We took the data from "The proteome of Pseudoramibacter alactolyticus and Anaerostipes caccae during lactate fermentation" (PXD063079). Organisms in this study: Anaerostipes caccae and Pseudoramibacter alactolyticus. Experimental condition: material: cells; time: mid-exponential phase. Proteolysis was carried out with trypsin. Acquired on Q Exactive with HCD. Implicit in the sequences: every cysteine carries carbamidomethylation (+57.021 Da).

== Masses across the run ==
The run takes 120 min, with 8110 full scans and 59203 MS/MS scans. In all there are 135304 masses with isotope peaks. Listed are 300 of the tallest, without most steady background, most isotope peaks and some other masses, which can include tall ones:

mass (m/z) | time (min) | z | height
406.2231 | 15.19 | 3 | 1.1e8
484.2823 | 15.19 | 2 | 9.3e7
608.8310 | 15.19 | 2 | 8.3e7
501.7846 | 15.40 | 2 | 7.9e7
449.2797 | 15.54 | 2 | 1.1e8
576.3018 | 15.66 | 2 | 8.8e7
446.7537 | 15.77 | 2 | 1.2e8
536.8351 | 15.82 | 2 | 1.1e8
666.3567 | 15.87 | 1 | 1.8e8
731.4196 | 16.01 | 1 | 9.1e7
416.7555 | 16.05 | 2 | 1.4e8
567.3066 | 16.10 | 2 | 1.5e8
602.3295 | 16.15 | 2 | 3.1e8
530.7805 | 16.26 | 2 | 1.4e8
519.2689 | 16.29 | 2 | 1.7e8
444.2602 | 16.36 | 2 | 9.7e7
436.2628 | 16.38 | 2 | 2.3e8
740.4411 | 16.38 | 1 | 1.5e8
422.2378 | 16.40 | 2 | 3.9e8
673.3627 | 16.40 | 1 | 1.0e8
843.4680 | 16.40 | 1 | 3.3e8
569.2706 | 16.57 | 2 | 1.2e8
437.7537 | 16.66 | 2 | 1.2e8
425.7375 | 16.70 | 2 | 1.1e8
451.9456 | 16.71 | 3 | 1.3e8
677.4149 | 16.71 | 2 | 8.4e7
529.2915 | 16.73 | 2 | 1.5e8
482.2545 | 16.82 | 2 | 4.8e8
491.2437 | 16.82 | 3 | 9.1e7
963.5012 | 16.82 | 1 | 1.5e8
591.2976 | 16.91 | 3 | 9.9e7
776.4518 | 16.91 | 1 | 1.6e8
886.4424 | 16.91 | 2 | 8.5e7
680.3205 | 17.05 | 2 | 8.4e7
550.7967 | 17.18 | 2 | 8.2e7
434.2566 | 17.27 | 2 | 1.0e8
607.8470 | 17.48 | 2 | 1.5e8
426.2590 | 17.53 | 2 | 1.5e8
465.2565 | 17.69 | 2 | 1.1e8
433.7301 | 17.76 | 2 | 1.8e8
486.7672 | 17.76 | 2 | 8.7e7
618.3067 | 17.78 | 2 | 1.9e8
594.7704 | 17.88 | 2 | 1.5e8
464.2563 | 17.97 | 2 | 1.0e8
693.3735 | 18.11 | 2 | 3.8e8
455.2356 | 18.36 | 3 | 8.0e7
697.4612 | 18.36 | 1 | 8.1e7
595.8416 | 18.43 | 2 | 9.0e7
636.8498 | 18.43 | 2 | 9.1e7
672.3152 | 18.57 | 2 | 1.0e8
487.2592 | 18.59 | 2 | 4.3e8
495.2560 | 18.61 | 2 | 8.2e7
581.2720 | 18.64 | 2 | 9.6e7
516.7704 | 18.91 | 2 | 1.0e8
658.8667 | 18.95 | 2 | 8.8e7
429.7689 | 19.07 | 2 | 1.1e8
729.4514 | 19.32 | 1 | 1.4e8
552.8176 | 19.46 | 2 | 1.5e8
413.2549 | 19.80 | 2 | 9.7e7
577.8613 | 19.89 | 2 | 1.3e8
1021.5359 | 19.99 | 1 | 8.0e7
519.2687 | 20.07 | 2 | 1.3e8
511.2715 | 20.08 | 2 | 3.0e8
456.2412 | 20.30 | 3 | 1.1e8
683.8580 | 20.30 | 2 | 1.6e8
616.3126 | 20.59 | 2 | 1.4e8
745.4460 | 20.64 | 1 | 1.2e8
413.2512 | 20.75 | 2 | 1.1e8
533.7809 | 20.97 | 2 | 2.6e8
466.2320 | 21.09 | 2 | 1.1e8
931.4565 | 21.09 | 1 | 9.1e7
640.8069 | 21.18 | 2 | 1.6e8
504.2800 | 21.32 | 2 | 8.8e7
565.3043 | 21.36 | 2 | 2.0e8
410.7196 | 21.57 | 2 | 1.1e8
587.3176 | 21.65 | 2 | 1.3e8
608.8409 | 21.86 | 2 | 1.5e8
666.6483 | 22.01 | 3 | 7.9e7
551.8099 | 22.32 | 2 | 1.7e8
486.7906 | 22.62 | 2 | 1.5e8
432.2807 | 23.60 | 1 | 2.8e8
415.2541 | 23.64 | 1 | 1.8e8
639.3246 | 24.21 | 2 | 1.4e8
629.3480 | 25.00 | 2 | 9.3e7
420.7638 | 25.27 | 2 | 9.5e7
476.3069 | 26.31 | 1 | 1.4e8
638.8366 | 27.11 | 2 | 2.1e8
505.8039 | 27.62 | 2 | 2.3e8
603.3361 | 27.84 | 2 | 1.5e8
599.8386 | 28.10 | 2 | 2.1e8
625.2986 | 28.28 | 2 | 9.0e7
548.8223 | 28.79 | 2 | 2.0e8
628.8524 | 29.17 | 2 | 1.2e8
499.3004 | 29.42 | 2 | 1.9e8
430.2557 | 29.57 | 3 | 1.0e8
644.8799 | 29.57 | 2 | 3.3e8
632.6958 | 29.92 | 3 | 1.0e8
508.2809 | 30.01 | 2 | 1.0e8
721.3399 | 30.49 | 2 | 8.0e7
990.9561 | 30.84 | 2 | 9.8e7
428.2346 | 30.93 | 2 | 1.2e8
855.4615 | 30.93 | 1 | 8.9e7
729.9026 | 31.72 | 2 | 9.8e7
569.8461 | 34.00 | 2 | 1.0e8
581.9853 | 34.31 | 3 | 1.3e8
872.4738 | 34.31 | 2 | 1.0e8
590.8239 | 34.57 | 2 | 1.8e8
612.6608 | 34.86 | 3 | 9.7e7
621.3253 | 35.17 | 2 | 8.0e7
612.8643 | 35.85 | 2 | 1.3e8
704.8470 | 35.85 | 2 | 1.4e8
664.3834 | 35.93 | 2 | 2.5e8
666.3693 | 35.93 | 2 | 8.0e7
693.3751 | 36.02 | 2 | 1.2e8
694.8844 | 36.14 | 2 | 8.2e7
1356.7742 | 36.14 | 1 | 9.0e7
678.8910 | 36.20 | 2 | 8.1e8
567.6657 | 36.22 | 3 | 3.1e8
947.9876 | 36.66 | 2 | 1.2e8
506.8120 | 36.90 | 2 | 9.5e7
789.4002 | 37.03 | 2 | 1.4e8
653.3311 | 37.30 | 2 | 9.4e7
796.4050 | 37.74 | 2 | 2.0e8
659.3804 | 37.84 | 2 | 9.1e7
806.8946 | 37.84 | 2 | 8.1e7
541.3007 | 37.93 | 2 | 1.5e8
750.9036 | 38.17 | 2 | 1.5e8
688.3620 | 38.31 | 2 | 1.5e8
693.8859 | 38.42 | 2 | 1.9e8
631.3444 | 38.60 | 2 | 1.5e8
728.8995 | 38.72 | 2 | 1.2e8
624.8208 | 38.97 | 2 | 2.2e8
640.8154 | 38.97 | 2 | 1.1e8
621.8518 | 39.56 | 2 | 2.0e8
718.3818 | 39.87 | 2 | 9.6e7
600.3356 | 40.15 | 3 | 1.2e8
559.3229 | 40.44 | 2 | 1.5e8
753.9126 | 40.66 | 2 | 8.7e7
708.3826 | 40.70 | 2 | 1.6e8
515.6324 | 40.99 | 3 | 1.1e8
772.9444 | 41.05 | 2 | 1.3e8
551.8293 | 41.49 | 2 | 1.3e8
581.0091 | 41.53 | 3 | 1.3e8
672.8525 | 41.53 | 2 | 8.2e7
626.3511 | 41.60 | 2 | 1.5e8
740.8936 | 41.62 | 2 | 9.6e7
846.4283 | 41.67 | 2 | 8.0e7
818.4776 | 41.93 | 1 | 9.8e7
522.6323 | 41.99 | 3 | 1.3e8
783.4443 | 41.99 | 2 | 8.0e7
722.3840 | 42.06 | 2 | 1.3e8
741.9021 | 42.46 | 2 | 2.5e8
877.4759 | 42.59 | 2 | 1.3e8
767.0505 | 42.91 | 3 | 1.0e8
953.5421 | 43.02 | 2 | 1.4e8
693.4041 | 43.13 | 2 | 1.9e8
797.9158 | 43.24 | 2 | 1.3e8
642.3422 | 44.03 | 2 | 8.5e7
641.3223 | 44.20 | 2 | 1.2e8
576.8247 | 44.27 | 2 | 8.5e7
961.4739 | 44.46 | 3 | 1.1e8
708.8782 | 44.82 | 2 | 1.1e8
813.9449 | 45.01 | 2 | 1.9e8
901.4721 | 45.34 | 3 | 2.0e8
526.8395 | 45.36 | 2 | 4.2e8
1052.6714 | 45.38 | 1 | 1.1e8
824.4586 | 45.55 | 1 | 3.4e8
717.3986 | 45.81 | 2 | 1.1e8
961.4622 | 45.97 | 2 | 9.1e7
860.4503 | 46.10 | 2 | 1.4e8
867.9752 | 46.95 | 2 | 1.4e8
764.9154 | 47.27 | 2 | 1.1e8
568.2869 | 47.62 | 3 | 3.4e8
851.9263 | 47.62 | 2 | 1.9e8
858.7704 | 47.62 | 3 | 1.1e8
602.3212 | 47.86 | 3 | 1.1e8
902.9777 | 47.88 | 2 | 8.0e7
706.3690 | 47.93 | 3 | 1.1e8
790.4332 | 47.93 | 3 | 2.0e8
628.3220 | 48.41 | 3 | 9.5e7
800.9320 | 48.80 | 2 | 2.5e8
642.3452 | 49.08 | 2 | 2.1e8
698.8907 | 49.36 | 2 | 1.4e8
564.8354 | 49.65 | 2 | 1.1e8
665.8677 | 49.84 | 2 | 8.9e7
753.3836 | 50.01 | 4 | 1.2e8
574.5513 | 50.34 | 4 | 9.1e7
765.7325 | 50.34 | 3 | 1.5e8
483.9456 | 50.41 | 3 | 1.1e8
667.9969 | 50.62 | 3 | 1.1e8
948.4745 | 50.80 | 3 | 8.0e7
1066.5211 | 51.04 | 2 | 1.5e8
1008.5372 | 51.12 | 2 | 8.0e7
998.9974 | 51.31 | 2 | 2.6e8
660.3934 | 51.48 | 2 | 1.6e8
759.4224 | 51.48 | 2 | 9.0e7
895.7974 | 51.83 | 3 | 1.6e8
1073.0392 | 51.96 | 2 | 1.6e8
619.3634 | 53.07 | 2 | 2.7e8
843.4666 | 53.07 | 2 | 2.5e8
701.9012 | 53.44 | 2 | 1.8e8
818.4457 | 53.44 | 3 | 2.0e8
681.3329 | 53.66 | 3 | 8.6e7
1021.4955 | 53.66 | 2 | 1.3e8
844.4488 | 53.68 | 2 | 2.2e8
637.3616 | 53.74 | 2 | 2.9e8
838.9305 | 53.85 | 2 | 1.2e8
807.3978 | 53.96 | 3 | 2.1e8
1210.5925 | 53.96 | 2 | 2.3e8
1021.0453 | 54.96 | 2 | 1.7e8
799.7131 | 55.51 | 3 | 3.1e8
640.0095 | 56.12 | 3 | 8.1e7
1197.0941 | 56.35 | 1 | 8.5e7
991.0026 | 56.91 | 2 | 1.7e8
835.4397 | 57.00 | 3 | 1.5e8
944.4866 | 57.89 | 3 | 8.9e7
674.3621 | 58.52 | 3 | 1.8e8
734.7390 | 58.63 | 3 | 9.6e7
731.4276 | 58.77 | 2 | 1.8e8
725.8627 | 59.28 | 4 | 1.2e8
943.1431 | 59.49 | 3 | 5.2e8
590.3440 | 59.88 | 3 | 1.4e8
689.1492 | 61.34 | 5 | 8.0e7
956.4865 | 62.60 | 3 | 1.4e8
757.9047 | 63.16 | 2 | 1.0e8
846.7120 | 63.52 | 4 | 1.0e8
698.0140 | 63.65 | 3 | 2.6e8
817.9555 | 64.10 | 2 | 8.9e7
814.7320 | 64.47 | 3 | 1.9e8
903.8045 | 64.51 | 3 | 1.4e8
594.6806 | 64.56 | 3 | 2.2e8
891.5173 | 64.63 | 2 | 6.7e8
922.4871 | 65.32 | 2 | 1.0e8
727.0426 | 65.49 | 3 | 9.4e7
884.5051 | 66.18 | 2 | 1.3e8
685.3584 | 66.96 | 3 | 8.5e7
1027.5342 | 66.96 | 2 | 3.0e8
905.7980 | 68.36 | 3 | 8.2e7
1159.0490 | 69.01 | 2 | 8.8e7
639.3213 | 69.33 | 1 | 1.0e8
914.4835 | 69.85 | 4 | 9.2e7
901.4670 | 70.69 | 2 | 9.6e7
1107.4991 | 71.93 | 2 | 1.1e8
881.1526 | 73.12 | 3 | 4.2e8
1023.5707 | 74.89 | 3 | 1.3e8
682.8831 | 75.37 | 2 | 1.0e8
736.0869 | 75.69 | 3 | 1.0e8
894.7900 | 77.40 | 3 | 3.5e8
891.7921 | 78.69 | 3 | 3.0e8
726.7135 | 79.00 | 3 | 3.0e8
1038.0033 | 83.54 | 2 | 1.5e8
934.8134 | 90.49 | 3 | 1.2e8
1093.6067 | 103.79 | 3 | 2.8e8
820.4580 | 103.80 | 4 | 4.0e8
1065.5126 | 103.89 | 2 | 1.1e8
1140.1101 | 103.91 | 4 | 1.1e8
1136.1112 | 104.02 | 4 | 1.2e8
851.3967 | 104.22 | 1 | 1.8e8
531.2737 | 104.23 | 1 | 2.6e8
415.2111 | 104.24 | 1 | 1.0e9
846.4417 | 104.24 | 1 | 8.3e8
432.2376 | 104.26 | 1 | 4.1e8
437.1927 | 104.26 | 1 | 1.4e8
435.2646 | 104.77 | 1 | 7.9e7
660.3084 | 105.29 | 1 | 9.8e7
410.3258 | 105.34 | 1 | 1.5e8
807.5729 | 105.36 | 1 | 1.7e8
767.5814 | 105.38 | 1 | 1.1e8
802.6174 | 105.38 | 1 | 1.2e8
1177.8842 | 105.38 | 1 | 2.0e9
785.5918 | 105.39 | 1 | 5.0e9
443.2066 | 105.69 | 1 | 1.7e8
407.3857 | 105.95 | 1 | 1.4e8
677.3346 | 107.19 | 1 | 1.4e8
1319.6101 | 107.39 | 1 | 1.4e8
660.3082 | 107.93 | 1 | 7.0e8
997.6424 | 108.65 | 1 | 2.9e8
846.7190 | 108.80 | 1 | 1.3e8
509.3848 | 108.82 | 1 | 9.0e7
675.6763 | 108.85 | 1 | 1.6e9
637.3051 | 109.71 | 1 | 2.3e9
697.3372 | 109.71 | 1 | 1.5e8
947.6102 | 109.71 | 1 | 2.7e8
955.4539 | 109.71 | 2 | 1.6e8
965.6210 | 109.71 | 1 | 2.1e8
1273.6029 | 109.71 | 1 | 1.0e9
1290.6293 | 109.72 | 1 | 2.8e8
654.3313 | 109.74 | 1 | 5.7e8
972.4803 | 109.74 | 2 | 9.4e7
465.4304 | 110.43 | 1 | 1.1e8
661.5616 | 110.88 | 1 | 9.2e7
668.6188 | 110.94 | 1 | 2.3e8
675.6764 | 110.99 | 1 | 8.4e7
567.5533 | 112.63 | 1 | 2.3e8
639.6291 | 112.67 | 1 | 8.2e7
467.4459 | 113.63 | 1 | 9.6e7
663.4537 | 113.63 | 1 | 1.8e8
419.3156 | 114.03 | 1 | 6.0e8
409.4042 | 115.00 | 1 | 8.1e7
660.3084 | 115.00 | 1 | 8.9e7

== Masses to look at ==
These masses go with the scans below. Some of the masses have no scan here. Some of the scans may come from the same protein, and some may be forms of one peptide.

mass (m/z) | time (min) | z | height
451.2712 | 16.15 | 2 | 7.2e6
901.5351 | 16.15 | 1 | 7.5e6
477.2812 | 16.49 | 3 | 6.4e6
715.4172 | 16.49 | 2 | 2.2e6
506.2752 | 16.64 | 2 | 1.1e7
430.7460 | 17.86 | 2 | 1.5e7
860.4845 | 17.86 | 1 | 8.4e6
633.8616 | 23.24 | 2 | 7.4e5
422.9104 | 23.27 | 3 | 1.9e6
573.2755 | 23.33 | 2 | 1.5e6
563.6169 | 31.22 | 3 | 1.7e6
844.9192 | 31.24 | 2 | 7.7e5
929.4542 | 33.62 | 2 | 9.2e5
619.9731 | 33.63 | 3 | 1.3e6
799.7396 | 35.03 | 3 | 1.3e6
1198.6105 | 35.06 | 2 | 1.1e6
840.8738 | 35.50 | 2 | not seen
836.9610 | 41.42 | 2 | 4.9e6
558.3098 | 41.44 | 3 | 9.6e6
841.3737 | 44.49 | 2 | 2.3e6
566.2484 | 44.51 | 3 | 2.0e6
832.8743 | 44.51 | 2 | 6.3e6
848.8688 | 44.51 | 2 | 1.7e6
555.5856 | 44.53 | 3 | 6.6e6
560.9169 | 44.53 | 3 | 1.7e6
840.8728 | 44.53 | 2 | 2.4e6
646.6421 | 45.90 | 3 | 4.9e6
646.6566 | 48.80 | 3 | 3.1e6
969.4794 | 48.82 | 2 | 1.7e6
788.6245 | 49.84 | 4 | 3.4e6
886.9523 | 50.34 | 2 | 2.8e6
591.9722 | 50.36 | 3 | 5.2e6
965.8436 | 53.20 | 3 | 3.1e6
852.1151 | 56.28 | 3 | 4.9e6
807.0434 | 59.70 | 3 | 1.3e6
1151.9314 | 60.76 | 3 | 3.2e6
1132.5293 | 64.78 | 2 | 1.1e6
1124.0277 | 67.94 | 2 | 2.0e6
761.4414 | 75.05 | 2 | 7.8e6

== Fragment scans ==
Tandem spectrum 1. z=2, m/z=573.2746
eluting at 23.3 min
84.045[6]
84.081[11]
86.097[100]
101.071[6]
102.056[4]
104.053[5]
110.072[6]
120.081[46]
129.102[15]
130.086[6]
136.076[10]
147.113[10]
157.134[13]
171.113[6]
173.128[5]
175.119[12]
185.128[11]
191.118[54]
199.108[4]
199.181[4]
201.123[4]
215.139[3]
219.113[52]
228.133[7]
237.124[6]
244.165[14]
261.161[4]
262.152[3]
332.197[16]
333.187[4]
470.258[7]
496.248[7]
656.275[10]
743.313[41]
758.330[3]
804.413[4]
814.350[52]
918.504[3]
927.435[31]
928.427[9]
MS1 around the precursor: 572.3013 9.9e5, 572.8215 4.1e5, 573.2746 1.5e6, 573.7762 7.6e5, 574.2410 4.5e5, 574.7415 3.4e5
First choice: AFLASCYASR
Estimated confidence: 99%
Also possible: none in contention
From: Dehydratase large subunit (HMP0721_1963, E6MIX8)
Marked peaks:
imm L/I 86.10
a2 191.12
b2 219.11
y7 814.35
imm F 120.08
y6 743.31
y8 927.44
b3 332.20
int. LA-CO 157.13
y1 175.12
int. LA 185.13
y5 656.28
imm Y 136.08
y4 496.25
y3 333.19
int. FL 261.16
y2 262.15

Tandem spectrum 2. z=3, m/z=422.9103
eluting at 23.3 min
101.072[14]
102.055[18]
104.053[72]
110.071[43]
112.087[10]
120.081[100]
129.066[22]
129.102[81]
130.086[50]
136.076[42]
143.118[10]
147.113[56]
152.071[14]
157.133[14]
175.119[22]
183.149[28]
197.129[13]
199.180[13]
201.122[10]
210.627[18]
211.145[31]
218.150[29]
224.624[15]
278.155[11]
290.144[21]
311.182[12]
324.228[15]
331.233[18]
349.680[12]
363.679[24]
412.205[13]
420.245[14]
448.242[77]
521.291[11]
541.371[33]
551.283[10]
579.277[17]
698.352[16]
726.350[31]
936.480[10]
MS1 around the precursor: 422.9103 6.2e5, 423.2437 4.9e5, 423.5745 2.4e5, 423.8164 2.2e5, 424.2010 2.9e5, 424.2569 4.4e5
First choice: RPGHMFPLIAK
Estimated confidence: 99%
Also possible: none in contention
From: Riboflavin biosynthesis protein RibBA (ribA, B0MBI9, Anaerostipes caccae)
Marked peaks:
imm F 120.08
y1-H2O 129.10
b4 448.24
imm M 104.05
y1 147.11
y1-NH3 130.09
imm H 110.07
y5 541.37
int. PL 211.15
b6 726.35
y2 218.15
int. PL-CO 183.15
b6 2+ 363.68
b5 2+ 290.14
y3 331.23
b5 579.28
a6 698.35
b4 2+ 224.62
int. PLI 324.23
a4 420.25
b7 2+ 412.21
b3 311.18
y2-NH3 201.12
a5 551.28
b8 936.48
imm R-NH3 112.09

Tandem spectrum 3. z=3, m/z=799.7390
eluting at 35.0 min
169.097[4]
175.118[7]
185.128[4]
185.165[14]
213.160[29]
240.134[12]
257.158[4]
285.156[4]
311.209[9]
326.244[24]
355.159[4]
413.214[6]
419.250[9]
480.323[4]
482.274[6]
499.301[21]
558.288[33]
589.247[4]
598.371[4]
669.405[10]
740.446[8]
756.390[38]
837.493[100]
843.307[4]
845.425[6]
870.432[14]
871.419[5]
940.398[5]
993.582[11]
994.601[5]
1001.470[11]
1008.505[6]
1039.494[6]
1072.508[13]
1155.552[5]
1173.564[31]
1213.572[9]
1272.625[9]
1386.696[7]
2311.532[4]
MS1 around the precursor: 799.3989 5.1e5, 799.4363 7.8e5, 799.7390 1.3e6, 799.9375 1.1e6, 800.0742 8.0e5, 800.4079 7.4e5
First choice: GAGVQGTQN[+0.9840]GSVSCVGVPAAVPGGIR as its M+1 isotope
Estimated confidence: 85%
Also possible: none in contention
From: Dehydratase large subunit (HMP0721_1963, E6MIX8)
Marked peaks:
y9 837.49
y5 499.30
int. PAA 240.13
y11 993.58
y7 669.41
y9 2+ 419.25
y8 740.45
y1 175.12
y5-NH3 482.27
b5 413.21
b12-H2O 1039.49
b4 285.16
y6 598.37

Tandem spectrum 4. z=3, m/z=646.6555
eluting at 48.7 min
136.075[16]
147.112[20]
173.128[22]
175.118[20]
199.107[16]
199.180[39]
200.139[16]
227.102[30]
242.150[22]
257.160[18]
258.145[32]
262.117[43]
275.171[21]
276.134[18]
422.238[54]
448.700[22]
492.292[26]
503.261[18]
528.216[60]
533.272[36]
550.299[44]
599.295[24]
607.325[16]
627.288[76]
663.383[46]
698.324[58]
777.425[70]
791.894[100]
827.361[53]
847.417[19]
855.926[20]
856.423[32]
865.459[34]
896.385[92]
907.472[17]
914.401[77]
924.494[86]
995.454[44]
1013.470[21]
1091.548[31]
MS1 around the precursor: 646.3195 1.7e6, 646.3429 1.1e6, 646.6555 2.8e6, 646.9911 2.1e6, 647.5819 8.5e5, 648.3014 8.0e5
First choice: AGFHDVAESVFNIQFQK as its M+1 isotope
Estimated confidence: 99%
Also possible: none in contention
From: Dehydratase large subunit (HMP0721_1963, E6MIX8)
Marked peaks:
b9-H2O 896.39
y7 924.49
b9 914.40
b6 627.29
y6 777.43
b5 528.22
b7 698.32
y3 422.24
b8 827.36
y5 663.38
y4 550.30
b10-H2O 995.45
int. FN 262.12
y4-NH3 533.27
y2-NH3 258.15
a6 599.30
b9-H2O 2+ 448.70
int. IQ 242.15
y2 275.17
b10 1013.47
y1 147.11
y2-H2O 257.16
int. FNIQ 503.26
b3 276.13
y7-NH3 907.47

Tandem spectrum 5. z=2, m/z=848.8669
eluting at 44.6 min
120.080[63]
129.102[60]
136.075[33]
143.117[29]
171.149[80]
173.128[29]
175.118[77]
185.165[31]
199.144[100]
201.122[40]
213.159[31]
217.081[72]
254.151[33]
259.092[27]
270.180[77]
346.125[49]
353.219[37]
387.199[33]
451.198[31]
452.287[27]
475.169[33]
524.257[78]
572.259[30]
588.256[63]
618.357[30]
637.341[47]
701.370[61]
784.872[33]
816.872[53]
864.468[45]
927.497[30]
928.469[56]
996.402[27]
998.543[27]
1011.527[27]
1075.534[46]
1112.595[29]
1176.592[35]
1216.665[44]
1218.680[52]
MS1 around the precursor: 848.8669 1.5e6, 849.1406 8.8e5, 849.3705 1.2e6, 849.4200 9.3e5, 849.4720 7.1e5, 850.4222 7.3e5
First choice: TDEEM[+15.9949]FNLIHEM[+15.9949]R
Estimated confidence: 99%
Also possible: none in contention
From: fructose-bisphosphate aldolase (HMP0721_2278, E6MJU3)
Marked peaks:
y4-CH4SO 524.26
y1 175.12
b2 217.08
imm F 120.08
y4 588.26
y7 928.47
precursor-CH4SO 2+ 816.87
b3 346.13
y5-CH4SO 637.34
y8 1075.53
y7-CH4SO 864.47
b4 475.17
y3-CH4SO 387.20
y3 451.20
b8 996.40

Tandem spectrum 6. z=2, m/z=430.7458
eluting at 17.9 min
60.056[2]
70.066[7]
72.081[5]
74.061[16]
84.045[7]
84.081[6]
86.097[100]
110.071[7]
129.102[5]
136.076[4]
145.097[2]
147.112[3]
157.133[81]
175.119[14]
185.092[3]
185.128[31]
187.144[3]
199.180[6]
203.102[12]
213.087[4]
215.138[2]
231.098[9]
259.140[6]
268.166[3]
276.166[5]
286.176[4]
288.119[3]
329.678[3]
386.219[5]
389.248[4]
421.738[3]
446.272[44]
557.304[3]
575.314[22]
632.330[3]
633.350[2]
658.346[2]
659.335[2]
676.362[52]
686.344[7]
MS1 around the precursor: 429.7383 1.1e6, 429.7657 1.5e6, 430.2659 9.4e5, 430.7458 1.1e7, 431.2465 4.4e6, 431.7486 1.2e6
First choice: ALTEGLTR
Estimated confidence: 99%
Also possible: none in contention
From: fructose-bisphosphate aldolase (HMP0721_2278, E6MJU3)
Marked peaks:
imm L/I 86.10
a2 157.13
y6 676.36
y4 446.27
b2 185.13
y5 575.31
imm T 74.06
y1 175.12
int. TE-CO 203.10
int. TE 231.10
imm E-H2O 84.05
y2-NH3 259.14
y7-H2O 2+ 386.22
y2 276.17
b3 286.18
y3 389.25
int. TE-H2O 213.09
int. TEG 288.12
b3-H2O 268.17
y6-H2O 2+ 329.68
precursor-H2O 2+ 421.74
y5-H2O 557.30
int. LT-CO 187.14
int. LT 215.14
y6-NH3 659.34
y6-H2O 658.35

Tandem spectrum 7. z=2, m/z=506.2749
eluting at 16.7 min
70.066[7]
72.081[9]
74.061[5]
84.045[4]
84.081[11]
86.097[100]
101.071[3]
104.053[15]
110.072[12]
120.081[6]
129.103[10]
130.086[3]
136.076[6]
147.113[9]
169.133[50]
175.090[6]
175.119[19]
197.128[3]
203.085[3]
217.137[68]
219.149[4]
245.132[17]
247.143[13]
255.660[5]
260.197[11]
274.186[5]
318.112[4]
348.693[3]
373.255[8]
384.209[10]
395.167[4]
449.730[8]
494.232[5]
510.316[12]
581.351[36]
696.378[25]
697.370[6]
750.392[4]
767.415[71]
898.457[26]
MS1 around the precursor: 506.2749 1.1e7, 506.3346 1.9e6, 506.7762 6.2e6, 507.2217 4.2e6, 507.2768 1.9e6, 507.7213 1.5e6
First choice: IMADAHVVR
Estimated confidence: 99%
Also possible: none in contention
From: fructose-bisphosphate aldolase (HMP0721_2278, E6MJU3)
Marked peaks:
imm L/I 86.10
y7 767.42
a2 217.14
y5 581.35
y8 898.46
y6 696.38
y1 175.12
b2 245.13
imm M 104.05
imm H 110.07
y4 510.32
y7 2+ 384.21
imm V 72.08
y3 373.26
y8 2+ 449.73
int. MA-CO 175.09
y4 2+ 255.66
y2 274.19
int. ADAH 395.17
int. MAD 318.11
y7-NH3 750.39
y6 2+ 348.69
int. MA 203.09

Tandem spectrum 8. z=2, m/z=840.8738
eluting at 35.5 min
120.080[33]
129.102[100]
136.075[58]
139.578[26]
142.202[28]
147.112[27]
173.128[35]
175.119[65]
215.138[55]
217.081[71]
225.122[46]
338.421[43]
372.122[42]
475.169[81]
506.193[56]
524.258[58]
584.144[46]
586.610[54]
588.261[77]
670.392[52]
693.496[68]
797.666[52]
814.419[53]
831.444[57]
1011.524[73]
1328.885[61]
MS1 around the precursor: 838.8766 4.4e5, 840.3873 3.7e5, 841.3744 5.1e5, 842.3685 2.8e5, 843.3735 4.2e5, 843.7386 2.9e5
Against scan 5, this peptide measures about 15.99 Da lighter. Shared peaks include scan 5's b2, b4, y1 and y4.
First choice: TDEEMFNLIHEM[+15.9949]R
Estimated confidence: 90%
Also possible: none in contention
From: fructose-bisphosphate aldolase (HMP0721_2278, E6MJU3)
Marked peaks:
b4 475.17
y4 588.26
b2 217.08
y1 175.12
y4-CH4SO 524.26
y6 814.42
imm F 120.08

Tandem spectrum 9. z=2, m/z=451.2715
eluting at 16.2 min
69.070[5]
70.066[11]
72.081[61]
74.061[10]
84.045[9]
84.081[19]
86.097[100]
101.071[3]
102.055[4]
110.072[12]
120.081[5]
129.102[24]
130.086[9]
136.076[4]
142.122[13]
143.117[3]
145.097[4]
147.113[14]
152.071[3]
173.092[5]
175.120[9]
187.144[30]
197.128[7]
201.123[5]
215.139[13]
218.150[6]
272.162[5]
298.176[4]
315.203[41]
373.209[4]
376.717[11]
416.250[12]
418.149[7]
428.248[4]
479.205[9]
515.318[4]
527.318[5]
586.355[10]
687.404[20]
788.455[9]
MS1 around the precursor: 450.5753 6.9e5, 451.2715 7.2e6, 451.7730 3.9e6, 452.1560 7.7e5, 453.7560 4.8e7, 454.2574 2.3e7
First choice: ITTAVTPAK
Estimated confidence: 99%
Also possible: none in contention
From: Dehydratase large subunit (HMP0721_1963, E6MIX8)
Marked peaks:
imm L/I 86.10
imm V 72.08
y3 315.20
a2 187.14
y1-H2O 129.10
y7 687.40
imm K-NH3 84.08
y1 147.11
b2 215.14
y4 416.25
imm P 70.07
imm T 74.06
y6 586.36
y1-NH3 130.09
y8 788.46
b2-H2O 197.13
y2 218.15
int. TA 173.09
int. TAV 272.16
y2-NH3 201.12
y5 515.32
int. TTAV 373.21
int. TA-CO 145.10
b3-H2O 298.18

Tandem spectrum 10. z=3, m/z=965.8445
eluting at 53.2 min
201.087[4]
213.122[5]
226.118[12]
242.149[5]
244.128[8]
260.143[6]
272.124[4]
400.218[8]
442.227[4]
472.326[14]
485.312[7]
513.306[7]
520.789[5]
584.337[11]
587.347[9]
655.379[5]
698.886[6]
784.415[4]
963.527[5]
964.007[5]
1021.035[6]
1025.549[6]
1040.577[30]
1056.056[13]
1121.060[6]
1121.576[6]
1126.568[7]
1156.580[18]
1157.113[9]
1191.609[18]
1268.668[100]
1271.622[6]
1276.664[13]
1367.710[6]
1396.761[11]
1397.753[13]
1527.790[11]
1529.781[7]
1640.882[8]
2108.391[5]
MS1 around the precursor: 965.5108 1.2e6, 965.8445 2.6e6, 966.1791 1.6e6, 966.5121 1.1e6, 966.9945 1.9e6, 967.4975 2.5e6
First choice: VDKGLAAEADGVQLMKPMPQLDDLLAR as its M+1 isotope
Estimated confidence: 99%
Also possible: none in contention
From: fructose-bisphosphate aldolase (HMP0721_2278, E6MJU3)
Marked peaks:
y11 1268.67
y9 1040.58
y22 2+ 1191.61
y4 472.33
y24 2+ 1276.66
y12 iso1 1397.75
y19 2+ 1056.06
int. PQ 226.12
y12 1396.76
y13 1527.79
b6 584.34
y5 587.35
y14 1640.88
b4 400.22
int. DK 244.13
b5 513.31
b12 1126.57
b14 1367.71
int. MK 260.14
y12 2+ 698.89
b7 655.38
int. QL 242.15
y9 2+ 520.79
b8 784.42
int. AE 201.09
int. AAE 272.12

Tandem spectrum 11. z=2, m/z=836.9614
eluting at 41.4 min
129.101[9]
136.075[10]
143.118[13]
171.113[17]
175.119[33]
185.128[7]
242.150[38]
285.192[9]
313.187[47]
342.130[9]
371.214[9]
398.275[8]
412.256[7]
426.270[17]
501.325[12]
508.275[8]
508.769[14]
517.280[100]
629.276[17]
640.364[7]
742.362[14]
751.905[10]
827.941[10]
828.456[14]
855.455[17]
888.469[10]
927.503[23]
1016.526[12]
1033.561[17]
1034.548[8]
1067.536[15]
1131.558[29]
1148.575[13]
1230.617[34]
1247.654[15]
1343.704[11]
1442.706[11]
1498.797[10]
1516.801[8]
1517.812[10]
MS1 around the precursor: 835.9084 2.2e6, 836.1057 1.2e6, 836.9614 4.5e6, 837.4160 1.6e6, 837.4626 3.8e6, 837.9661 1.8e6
First choice: GIAAIVDQQFEIGRR
Estimated confidence: 99%
Also possible: none in contention
From: fructose-bisphosphate aldolase (HMP0721_2278, E6MJU3)
Marked peaks:
y8 2+ 517.28
b4 313.19
b3 242.15
y10-NH3 1230.62
y1 175.12
y9-NH3 1131.56
b2 171.11
b5 426.27
y8 1033.56
y10 1247.65
y8-NH3 2+ 508.77
a2 143.12
y9 1148.58
y8-NH3 1016.53
y4 501.33
y11-NH3 1343.70
y7-NH3 888.47
b14 1498.80
y13 2+ 751.91
a4 285.19
y3-NH3 371.21
a5 398.28
y8-H2O 2+ 508.28
b7 640.36
int. IA 185.13

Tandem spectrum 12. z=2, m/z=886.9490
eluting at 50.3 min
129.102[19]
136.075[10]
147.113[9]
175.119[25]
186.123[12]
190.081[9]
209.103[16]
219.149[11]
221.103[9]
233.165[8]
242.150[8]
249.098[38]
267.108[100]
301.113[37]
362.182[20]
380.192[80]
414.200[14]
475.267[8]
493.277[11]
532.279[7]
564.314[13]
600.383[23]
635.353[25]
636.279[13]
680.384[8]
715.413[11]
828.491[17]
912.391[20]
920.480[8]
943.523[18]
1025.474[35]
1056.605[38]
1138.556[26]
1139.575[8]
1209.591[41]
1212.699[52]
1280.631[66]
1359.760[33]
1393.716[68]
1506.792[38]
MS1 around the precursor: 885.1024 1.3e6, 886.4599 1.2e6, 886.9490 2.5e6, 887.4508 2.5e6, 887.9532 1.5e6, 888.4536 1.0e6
First choice: EHIIAAILFENTMDR
Estimated confidence: 90%
Also possible: none in contention
From: fructose-bisphosphate aldolase (HMP0721_2278, E6MJU3)
Marked peaks:
b2 267.11
b3 380.19
y12 1393.72
y11 1280.63
y10 1209.59
b2-H2O 249.10
y13 1506.79
y8 1025.47
y9 1138.56
y1 175.12
b6 635.35
b3-H2O 362.18
y7 912.39
b5 564.31
y5 636.28
b4 493.28
b4-H2O 475.27

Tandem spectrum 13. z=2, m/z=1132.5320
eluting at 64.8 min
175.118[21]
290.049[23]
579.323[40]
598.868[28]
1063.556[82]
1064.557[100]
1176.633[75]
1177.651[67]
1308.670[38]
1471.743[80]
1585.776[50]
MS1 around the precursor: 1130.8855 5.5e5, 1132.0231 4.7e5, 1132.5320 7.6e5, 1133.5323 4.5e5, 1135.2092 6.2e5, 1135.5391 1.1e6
First choice: MNGPDFNYM[+15.9949]LGQAIDQIYR as its M+2 isotope
Estimated confidence: 35%
Also possible: M[+15.9949]NGPDFNYMLGQAIDQIYR as its M+2 isotope (15%)
The fragments leave the site open.
From: fructose-bisphosphate aldolase (HMP0721_2278, E6MJU3), if the peptide is right
Marked peaks, assuming the first:
y9 iso1 1064.56
y9 1063.56
y10 1176.63
y4 579.32
y1 175.12

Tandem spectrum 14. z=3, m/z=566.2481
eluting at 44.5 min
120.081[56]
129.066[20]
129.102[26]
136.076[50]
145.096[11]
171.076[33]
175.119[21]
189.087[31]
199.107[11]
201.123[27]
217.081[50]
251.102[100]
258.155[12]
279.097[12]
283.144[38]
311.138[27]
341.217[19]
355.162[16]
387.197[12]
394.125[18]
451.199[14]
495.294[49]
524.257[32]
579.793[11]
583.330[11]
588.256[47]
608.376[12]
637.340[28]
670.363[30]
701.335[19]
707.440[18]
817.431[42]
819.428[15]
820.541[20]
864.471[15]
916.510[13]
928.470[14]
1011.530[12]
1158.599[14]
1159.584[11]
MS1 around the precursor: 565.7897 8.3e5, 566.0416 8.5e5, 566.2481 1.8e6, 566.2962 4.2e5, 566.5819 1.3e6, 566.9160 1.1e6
The same neutral mass as scan 5, at another charge and at about the same time. Shared peaks include that scan's b2, y1, y3, y4 and y7.
First choice: TDEEM[+15.9949]FNLIHEM[+15.9949]R
Estimated confidence: 99%
Also possible: none in contention
From: fructose-bisphosphate aldolase (HMP0721_2278, E6MJU3)
Marked peaks:
imm F 120.08
b2 217.08
y4 588.26
y4-CH4SO 524.26
a2 189.09
y5-CH4SO 637.34
y1 175.12
y5 701.34
int. NLI 341.22
y7-CH4SO 864.47
y7 928.47
y3 451.20
y8-CH4SO 1011.53
y2-CH4SO 258.16
y3-CH4SO 387.20

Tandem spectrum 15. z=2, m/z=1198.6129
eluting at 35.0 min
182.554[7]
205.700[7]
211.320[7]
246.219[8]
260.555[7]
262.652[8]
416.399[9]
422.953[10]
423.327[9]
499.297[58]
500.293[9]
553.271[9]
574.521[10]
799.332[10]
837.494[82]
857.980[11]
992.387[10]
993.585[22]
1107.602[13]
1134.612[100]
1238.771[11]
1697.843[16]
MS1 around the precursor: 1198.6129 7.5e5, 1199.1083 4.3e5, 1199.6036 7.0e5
First choice: GAGVQGTQN[+0.9840]GSVSCVGVPAAVPGGIR
Estimated confidence: 35%
Also possible: GAGVQGTQNGSVSCVGVPAAVPGGIR as its M+1 isotope (25%)
Either deamidation, or the instrument picked a heavier isotope.
From: Dehydratase large subunit (HMP0721_1963, E6MIX8), if the peptide is right
Marked peaks, assuming the first:
y9 837.49
y5 499.30
y11 993.59
y18 1697.84
b7-H2O 553.27

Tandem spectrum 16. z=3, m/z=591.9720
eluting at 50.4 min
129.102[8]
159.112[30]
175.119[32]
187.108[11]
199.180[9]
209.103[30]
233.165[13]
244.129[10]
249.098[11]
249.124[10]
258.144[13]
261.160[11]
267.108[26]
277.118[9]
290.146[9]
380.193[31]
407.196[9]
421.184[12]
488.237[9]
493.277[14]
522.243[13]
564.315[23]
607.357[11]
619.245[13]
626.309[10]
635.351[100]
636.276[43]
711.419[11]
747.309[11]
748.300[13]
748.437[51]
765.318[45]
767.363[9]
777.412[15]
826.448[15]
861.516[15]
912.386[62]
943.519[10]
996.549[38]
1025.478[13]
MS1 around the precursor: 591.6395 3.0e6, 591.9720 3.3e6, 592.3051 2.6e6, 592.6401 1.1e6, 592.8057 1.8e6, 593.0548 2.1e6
First choice: EHIIAAILFENTMDR as its M+1 isotope
Estimated confidence: 99%
Also possible: none in contention
From: fructose-bisphosphate aldolase (HMP0721_2278, E6MJU3)
Marked peaks:
b6 635.35
y7 912.39
b7 748.44
y6 765.32
y5 636.28
y1 175.12
b3 380.19
b2 267.11
b5 564.32
b8 861.52
b4 493.28
y6-NH3 748.30
y8 1025.48
int. LF-CO 233.17
y5-NH3 619.25
y3 421.18
a6 607.36
y6-H2O 747.31
int. LF 261.16
b2-H2O 249.10
int. FE-CO 249.12
int. FE 277.12
y2 290.15

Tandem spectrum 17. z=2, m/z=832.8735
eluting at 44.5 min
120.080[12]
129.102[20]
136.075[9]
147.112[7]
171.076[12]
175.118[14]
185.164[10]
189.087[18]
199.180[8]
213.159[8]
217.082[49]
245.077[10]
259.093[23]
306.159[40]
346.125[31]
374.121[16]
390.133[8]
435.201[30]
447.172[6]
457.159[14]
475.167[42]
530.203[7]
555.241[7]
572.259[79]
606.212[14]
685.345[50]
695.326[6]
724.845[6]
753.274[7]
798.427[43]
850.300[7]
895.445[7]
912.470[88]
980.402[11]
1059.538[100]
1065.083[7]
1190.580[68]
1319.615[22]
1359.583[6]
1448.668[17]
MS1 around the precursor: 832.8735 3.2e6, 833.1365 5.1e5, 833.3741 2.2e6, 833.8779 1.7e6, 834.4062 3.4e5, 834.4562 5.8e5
Against scan 8, the neutral mass is about 16.00 Da lighter. The peaks in common include that scan's b2, b4 and y1. Moved by the same mass: that scan's y4 to 572.26, y6 to 798.43.
First choice: TDEEMFNLIHEMR
Estimated confidence: 99%
Also possible: none in contention
From: fructose-bisphosphate aldolase (HMP0721_2278, E6MJU3)
Marked peaks:
y8 1059.54
y7 912.47
y4 572.26
y9 1190.58
y5 685.35
b2 217.08
y6 798.43
b4 475.17
y2 306.16
b3 346.13
y3 435.20
int. EE 259.09
y10 1319.62
a2 189.09
y11 1448.67
int. DEE 374.12
y1 175.12
b4-H2O 457.16
b5 606.21
imm F 120.08
b8 980.40
int. DE 245.08
int. EEM 390.13
b7-NH3 850.30
y7-NH3 895.45
b6 753.27
a4 447.17
b11 1359.58

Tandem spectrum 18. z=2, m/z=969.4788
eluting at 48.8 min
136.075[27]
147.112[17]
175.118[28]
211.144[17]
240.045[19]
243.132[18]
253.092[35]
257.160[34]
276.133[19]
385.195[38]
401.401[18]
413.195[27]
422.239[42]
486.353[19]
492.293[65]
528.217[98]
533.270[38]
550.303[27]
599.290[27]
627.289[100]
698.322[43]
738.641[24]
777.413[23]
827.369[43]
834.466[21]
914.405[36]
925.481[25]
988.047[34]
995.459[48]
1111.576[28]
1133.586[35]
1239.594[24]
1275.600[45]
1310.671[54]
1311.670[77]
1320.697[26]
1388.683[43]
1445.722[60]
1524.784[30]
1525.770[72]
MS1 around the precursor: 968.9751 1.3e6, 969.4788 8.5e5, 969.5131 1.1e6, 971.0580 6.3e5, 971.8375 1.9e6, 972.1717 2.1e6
First choice: AGFHDVAESVFN[+0.9840]IQFQK
Estimated confidence: 65%
Also possible: AGFHDVAESVFNIQ[+0.9840]FQK (5%)
The fragments leave the site open.
From: Dehydratase large subunit (HMP0721_1963, E6MIX8), if the peptide is right
Marked peaks, assuming the first:
b6 627.29
b5 528.22
y11 1311.67
y13 1525.77
b10-H2O 995.46
b8 827.37
b7 698.32
y3 422.24
y4-NH3 533.27
a4 385.20
b9 914.41
int. HD 253.09
y2-H2O 257.16
y9 1111.58
b4 413.20
y4 550.30
a6 599.29
y7 925.48
b3 276.13
y1 147.11

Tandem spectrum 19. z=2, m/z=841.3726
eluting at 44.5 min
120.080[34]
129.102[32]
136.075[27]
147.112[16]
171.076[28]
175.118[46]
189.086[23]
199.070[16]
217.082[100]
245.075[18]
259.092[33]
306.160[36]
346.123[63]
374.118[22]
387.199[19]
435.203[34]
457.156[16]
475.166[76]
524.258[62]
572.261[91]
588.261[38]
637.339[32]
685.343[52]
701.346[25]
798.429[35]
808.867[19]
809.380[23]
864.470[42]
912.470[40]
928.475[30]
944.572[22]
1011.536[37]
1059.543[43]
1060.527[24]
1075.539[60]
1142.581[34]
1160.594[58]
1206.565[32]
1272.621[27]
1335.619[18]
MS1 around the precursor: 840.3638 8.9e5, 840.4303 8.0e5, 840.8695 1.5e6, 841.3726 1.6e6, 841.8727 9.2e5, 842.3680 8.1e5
First choice: TDEEM[+15.9949]FNLIHEMR as its M+1 isotope
Estimated confidence: 99%
Also possible: none in contention
From: fructose-bisphosphate aldolase (HMP0721_2278, E6MJU3)
Marked peaks:
b2 217.08
y4 572.26
b4 475.17
b3 346.12
y5 685.34
y1 175.12
y8 1059.54
y7 912.47
y2 306.16
y6 798.43
imm F 120.08
y3 435.20
y9-CH4SO 1142.58
int. EE 259.09
y9 1206.57
a2 189.09
int. DEE 374.12
precursor-CH4SO 2+ 808.87
int. DE 245.08
y10 1335.62
b4-H2O 457.16
b2-H2O 199.07

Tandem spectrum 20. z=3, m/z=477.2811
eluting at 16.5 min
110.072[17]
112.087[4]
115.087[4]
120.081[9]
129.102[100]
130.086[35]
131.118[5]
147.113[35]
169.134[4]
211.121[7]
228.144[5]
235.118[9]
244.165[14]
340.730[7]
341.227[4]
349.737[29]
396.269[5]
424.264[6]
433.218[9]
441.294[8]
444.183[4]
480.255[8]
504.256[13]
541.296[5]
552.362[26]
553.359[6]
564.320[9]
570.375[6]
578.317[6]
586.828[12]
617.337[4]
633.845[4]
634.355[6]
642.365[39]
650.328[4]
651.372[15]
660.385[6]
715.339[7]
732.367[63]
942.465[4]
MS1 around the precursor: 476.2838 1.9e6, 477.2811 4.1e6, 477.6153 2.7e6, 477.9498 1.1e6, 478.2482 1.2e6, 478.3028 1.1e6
First choice: RFEALDARPVKK
Estimated confidence: 99%
Also possible: none in contention
From: Dehydratase large subunit (HMP0721_1963, E6MIX8)
Marked peaks:
y1-H2O 129.10
b6 732.37
b11 2+ 642.37
y1-NH3 130.09
y1 147.11
y6 2+ 349.74
b4 504.26
imm F 120.08
b3 433.22
b8 2+ 480.26
b6-NH3 715.34
int. ARPV 424.26
b10 2+ 578.32
int. AR 228.14
b5 617.34
y6-NH3 2+ 341.23
imm R-NH3 112.09
b11-NH3 2+ 633.85

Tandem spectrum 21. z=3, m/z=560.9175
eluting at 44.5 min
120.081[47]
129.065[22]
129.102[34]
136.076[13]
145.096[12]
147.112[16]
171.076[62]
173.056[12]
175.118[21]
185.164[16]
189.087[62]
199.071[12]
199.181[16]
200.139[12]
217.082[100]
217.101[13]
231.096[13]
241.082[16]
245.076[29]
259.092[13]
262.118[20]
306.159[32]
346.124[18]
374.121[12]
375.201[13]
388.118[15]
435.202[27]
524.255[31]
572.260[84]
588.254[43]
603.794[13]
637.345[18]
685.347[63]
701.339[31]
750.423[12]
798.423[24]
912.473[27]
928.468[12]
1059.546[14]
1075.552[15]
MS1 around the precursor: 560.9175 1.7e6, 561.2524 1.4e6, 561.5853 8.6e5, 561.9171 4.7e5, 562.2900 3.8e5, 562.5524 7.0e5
Relative to scan 5, the neutral mass is about 15.99 Da lighter. The peaks in common include scan 5's b2, b3 and y1. Shifted by that mass: scan 5's y3 to 435.20, y4 to 572.26, y7 to 912.47, y8 to 1059.55.
First choice: TDEEM[+15.9949]FNLIHEMR
Estimated confidence: 99%
Also possible: none in contention
From: fructose-bisphosphate aldolase (HMP0721_2278, E6MJU3)
Marked peaks:
b2 217.08
y4 572.26
y5 685.35
a2 189.09
imm F 120.08
y2 306.16
int. DE 245.08
y7 912.47
y3 435.20
y6 798.42
y1 175.12
int. FN 262.12
b3 346.12
int. EE-H2O 241.08
y8 1059.55
int. EE 259.09
int. EE-CO 231.10
y9 2+ 603.79
int. FNL 375.20
int. DEE 374.12
b2-H2O 199.07

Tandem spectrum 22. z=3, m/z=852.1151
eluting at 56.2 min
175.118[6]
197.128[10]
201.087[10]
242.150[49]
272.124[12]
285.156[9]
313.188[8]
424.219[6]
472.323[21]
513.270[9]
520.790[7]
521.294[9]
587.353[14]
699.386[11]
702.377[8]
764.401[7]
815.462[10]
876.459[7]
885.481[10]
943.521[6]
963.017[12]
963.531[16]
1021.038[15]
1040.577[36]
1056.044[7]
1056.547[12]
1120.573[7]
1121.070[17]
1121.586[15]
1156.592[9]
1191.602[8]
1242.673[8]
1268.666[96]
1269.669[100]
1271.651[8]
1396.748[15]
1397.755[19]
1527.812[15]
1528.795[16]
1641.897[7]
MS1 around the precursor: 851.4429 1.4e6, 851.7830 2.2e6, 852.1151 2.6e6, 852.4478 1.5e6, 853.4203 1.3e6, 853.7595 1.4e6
First choice: GLAAEADGVQLMKPMPQLDDLLAR as its M+2 isotope
Estimated confidence: 95%
Also possible: none in contention
From: fructose-bisphosphate aldolase (HMP0721_2278, E6MJU3)
Marked peaks:
y11 iso1 1269.67
y11 1268.67
b3 242.15
y9 1040.58
y4 472.32
y12 iso1 1397.76
y20 2+ iso1 1121.07
y12 1396.75
y13 1527.81
y5 587.35
y19 2+ iso1 1056.55
int. AAE 272.12
y17 2+ 963.02
y7 815.46
int. AE 201.09
y9 2+ iso1 521.29
int. GVQ 285.16
b6 513.27
y6 702.38
b4 313.19
y22 2+ 1191.60
y9 2+ 520.79
y20 2+ 1120.57
y13 2+ 764.40
y15-NH3 2+ 876.46
y19 2+ 1056.04
y1 175.12
b5-H2O 424.22
y8 943.52

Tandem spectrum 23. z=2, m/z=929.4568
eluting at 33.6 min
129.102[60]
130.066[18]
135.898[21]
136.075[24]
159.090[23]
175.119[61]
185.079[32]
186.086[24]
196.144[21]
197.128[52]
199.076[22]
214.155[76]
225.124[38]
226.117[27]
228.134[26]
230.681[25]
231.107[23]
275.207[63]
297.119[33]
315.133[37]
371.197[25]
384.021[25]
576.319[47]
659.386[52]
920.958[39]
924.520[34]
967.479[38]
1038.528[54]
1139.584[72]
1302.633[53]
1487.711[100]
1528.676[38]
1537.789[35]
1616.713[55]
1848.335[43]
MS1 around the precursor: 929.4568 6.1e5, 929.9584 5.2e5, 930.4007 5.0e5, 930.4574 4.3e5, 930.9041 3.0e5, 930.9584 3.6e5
First choice: QIEGQYTADYLWDKK
Estimated confidence: 99%
Also possible: none in contention
From: fructose-bisphosphate aldolase (HMP0721_2278, E6MJU3)
Marked peaks:
y12 1487.71
a2 214.16
y9 1139.58
y2 275.21
y1-H2O 129.10
y8 1038.53
y10 1302.63
y4 576.32
precursor-NH3 2+ 920.96
y7 967.48
b2-NH3 225.12
int. EGQ 315.13
int. EGQ-H2O 297.12
b3 371.20
int. GQ 186.09
imm Y 136.08
imm W 159.09

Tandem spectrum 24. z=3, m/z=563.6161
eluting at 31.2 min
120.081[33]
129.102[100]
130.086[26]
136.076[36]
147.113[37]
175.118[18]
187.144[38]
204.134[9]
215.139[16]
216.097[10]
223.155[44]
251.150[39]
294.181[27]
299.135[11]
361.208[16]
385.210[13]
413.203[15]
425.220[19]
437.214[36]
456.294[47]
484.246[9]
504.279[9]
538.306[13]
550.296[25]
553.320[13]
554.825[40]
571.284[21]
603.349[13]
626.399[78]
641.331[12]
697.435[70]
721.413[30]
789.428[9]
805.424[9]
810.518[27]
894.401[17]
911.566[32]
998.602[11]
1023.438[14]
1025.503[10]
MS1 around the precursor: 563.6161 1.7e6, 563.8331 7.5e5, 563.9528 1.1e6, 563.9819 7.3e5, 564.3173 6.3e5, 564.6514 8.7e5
First choice: HLADLNDDEKIMFK
Estimated confidence: 99%
Also possible: none in contention
From: fructose-bisphosphate aldolase (HMP0721_2278, E6MJU3)
Marked peaks:
y1-H2O 129.10
a2 223.16
b2 251.15
y1 147.11
b4 437.21
imm F 120.08
y2 294.18
y1-NH3 130.09
b5 550.30
y3 425.22
b8 894.40
b9 1023.44
y4 538.31
y8 1025.50

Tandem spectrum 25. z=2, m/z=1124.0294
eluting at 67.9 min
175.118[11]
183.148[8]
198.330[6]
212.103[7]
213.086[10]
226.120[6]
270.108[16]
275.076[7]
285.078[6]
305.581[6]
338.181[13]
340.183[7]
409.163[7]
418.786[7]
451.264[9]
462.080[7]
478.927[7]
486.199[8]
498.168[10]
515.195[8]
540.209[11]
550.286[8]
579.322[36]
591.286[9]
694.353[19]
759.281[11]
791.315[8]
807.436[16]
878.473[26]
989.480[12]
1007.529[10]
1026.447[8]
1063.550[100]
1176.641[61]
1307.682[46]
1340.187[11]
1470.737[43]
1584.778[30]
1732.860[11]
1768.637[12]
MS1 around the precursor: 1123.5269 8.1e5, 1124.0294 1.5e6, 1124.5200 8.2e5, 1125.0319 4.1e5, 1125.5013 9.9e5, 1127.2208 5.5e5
First choice: MNGPDFNYMLGQAIDQIYR as its M+1 isotope
Estimated confidence: 95%
Also possible: none in contention
From: fructose-bisphosphate aldolase (HMP0721_2278, E6MJU3)
Marked peaks:
y9 1063.55
y10 1176.64
y11 1307.68
y12 1470.74
y4 579.32
y13 1584.78
y7 878.47
y5 694.35
int. GPD 270.11
y6 807.44
y2 338.18
b7-NH3 759.28
y1 175.12
int. DFNY 540.21
b5-NH3 498.17
int. PD 213.09
y3 451.26
b5 515.20

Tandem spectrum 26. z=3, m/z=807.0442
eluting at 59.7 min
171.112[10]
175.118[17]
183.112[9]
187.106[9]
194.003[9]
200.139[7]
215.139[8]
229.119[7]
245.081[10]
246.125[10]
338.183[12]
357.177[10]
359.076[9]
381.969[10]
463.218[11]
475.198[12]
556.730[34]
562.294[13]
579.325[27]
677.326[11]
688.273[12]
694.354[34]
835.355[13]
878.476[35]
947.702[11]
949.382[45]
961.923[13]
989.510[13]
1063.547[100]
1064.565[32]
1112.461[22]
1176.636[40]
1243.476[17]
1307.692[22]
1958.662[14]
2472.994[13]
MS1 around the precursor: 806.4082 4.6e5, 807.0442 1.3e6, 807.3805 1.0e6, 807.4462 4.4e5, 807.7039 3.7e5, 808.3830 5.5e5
First choice: RM[+15.9949]N[+0.9840]GPDFNYMLGQAIDQIYR
Estimated confidence: 85%
Also possible: RMN[+0.9840]GP[+15.9949]DFNYMLGQAIDQIYR (10%)
The fragments leave the site open.
From: fructose-bisphosphate aldolase (HMP0721_2278, E6MJU3)
Marked peaks, assuming the first:
y9 1063.55
b8 949.38
y10 1176.64
y7 878.48
y5 694.35
b9 2+ 556.73
y4 579.33
b9 1112.46
y11 1307.69
b10 1243.48
y1 175.12
y4-NH3 562.29
y8-NH3 989.51
b7 835.36
y2 338.18
b8 2+ 475.20
b6 688.27
y5-NH3 677.33
int. IDQ 357.18
int. LG 171.11
int. ID 229.12

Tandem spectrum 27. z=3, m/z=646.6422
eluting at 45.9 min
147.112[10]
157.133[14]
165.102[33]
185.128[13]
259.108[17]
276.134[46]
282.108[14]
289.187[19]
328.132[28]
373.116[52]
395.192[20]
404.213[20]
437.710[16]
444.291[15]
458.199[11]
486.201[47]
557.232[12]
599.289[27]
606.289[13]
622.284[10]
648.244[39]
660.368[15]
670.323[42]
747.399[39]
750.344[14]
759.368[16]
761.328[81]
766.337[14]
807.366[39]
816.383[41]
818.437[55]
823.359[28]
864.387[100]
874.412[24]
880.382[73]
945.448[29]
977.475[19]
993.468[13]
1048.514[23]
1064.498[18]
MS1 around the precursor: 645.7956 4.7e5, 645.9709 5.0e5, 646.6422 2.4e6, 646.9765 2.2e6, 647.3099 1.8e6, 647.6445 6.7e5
First choice: MDTVEANLALGFEEDQR
Estimated confidence: 65%
Also possible: none in contention
From: Riboflavin biosynthesis protein RibBA (ribA, B0MBI9, Anaerostipes caccae), if the peptide is right
Marked peaks:
b7 761.33
y7 880.38
b9 945.45
y6 823.36
b8 874.41
y9 1064.50
y8 993.47

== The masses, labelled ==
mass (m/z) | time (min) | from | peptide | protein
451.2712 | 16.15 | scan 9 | ITTAVTPAK | Dehydratase large subunit (E6MIX8)
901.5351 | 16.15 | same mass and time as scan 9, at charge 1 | ITTAVTPAK | Dehydratase large subunit (E6MIX8)
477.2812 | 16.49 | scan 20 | RFEALDARPVKK | Dehydratase large subunit (E6MIX8)
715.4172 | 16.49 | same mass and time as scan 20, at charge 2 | RFEALDARPVKK | Dehydratase large subunit (E6MIX8)
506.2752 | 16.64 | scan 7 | IMADAHVVR | fructose-bisphosphate aldolase (E6MJU3)
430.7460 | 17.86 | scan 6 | ALTEGLTR | fructose-bisphosphate aldolase (E6MJU3)
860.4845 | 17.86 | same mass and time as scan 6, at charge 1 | ALTEGLTR | fructose-bisphosphate aldolase (E6MJU3)
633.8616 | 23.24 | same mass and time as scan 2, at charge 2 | RPGHMFPLIAK | ribA
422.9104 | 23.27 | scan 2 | RPGHMFPLIAK | ribA
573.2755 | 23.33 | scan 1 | AFLASCYASR | Dehydratase large subunit (E6MIX8)
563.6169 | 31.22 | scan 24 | HLADLNDDEKIMFK | fructose-bisphosphate aldolase (E6MJU3)
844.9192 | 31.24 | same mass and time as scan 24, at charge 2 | HLADLNDDEKIMFK | fructose-bisphosphate aldolase (E6MJU3)
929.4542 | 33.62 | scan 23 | QIEGQYTADYLWDKK | fructose-bisphosphate aldolase (E6MJU3)
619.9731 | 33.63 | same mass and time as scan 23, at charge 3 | QIEGQYTADYLWDKK | fructose-bisphosphate aldolase (E6MJU3)
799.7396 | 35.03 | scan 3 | GAGVQGTQN[+0.9840]GSVSCVGVPAAVPGGIR as its M+1 isotope | Dehydratase large subunit (E6MIX8)
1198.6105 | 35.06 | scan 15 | GAGVQGTQN[+0.9840]GSVSCVGVPAAVPGGIR (only a guess) | Dehydratase large subunit (E6MIX8), if the peptide is right
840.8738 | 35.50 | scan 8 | TDEEMFNLIHEM[+15.9949]R | fructose-bisphosphate aldolase (E6MJU3)
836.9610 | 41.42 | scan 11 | GIAAIVDQQFEIGRR | fructose-bisphosphate aldolase (E6MJU3)
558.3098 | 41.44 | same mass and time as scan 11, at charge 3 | GIAAIVDQQFEIGRR | fructose-bisphosphate aldolase (E6MJU3)
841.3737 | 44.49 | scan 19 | TDEEM[+15.9949]FNLIHEMR as its M+1 isotope | fructose-bisphosphate aldolase (E6MJU3)
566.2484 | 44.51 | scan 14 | TDEEM[+15.9949]FNLIHEM[+15.9949]R | fructose-bisphosphate aldolase (E6MJU3)
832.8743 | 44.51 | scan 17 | TDEEMFNLIHEMR | fructose-bisphosphate aldolase (E6MJU3)
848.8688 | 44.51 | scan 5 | TDEEM[+15.9949]FNLIHEM[+15.9949]R | fructose-bisphosphate aldolase (E6MJU3)
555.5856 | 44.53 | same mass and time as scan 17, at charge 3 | TDEEMFNLIHEMR | fructose-bisphosphate aldolase (E6MJU3)
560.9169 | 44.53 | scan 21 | TDEEM[+15.9949]FNLIHEMR | fructose-bisphosphate aldolase (E6MJU3)
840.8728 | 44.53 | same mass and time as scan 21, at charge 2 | TDEEM[+15.9949]FNLIHEMR | fructose-bisphosphate aldolase (E6MJU3)
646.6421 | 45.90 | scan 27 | MDTVEANLALGFEEDQR (uncertain) | ribA, if the peptide is right
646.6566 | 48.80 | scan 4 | AGFHDVAESVFNIQFQK as its M+1 isotope | Dehydratase large subunit (E6MIX8)
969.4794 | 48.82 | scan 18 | AGFHDVAESVFN[+0.9840]IQFQK (uncertain) | Dehydratase large subunit (E6MIX8), if the peptide is right
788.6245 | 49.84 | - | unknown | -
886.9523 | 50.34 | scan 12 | EHIIAAILFENTMDR | fructose-bisphosphate aldolase (E6MJU3)
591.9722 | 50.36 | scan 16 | EHIIAAILFENTMDR as its M+1 isotope | fructose-bisphosphate aldolase (E6MJU3)
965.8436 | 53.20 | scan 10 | VDKGLAAEADGVQLMKPMPQLDDLLAR as its M+1 isotope | fructose-bisphosphate aldolase (E6MJU3)
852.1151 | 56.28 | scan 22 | GLAAEADGVQLMKPMPQLDDLLAR as its M+2 isotope | fructose-bisphosphate aldolase (E6MJU3)
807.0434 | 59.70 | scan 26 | RM[+15.9949]N[+0.9840]GPDFNYMLGQAIDQIYR (site uncertain) | fructose-bisphosphate aldolase (E6MJU3)
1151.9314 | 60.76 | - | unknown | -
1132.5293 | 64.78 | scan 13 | MNGPDFNYM[+15.9949]LGQAIDQIYR as its M+2 isotope (only a guess) | fructose-bisphosphate aldolase (E6MJU3), if the peptide is right
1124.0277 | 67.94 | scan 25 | MNGPDFNYMLGQAIDQIYR as its M+1 isotope | fructose-bisphosphate aldolase (E6MJU3)
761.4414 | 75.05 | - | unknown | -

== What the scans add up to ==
- Scans 1, 3, 4, 9 and 20: 5 peptides of Dehydratase large subunit (HMP0721_1963, E6MIX8). These scans cover residues 5-16, 104-112, 243-252, 289-314 and 480-496 of its 553 residues. Scans 15 and 18 may belong here too.
- Scans 5, 6, 7, 8, 10, 11, 12, 14, 16, 17, 19, 21, 22, 23, 24, 25 and 26: 11 peptides of fructose-bisphosphate aldolase (HMP0721_2278, E6MJU3). These scans cover residues 42-54, 66-95, 103-129, 151-165, 200-213, 226-234 and 264-291 of its 294 residues. Scan 13 may belong here too.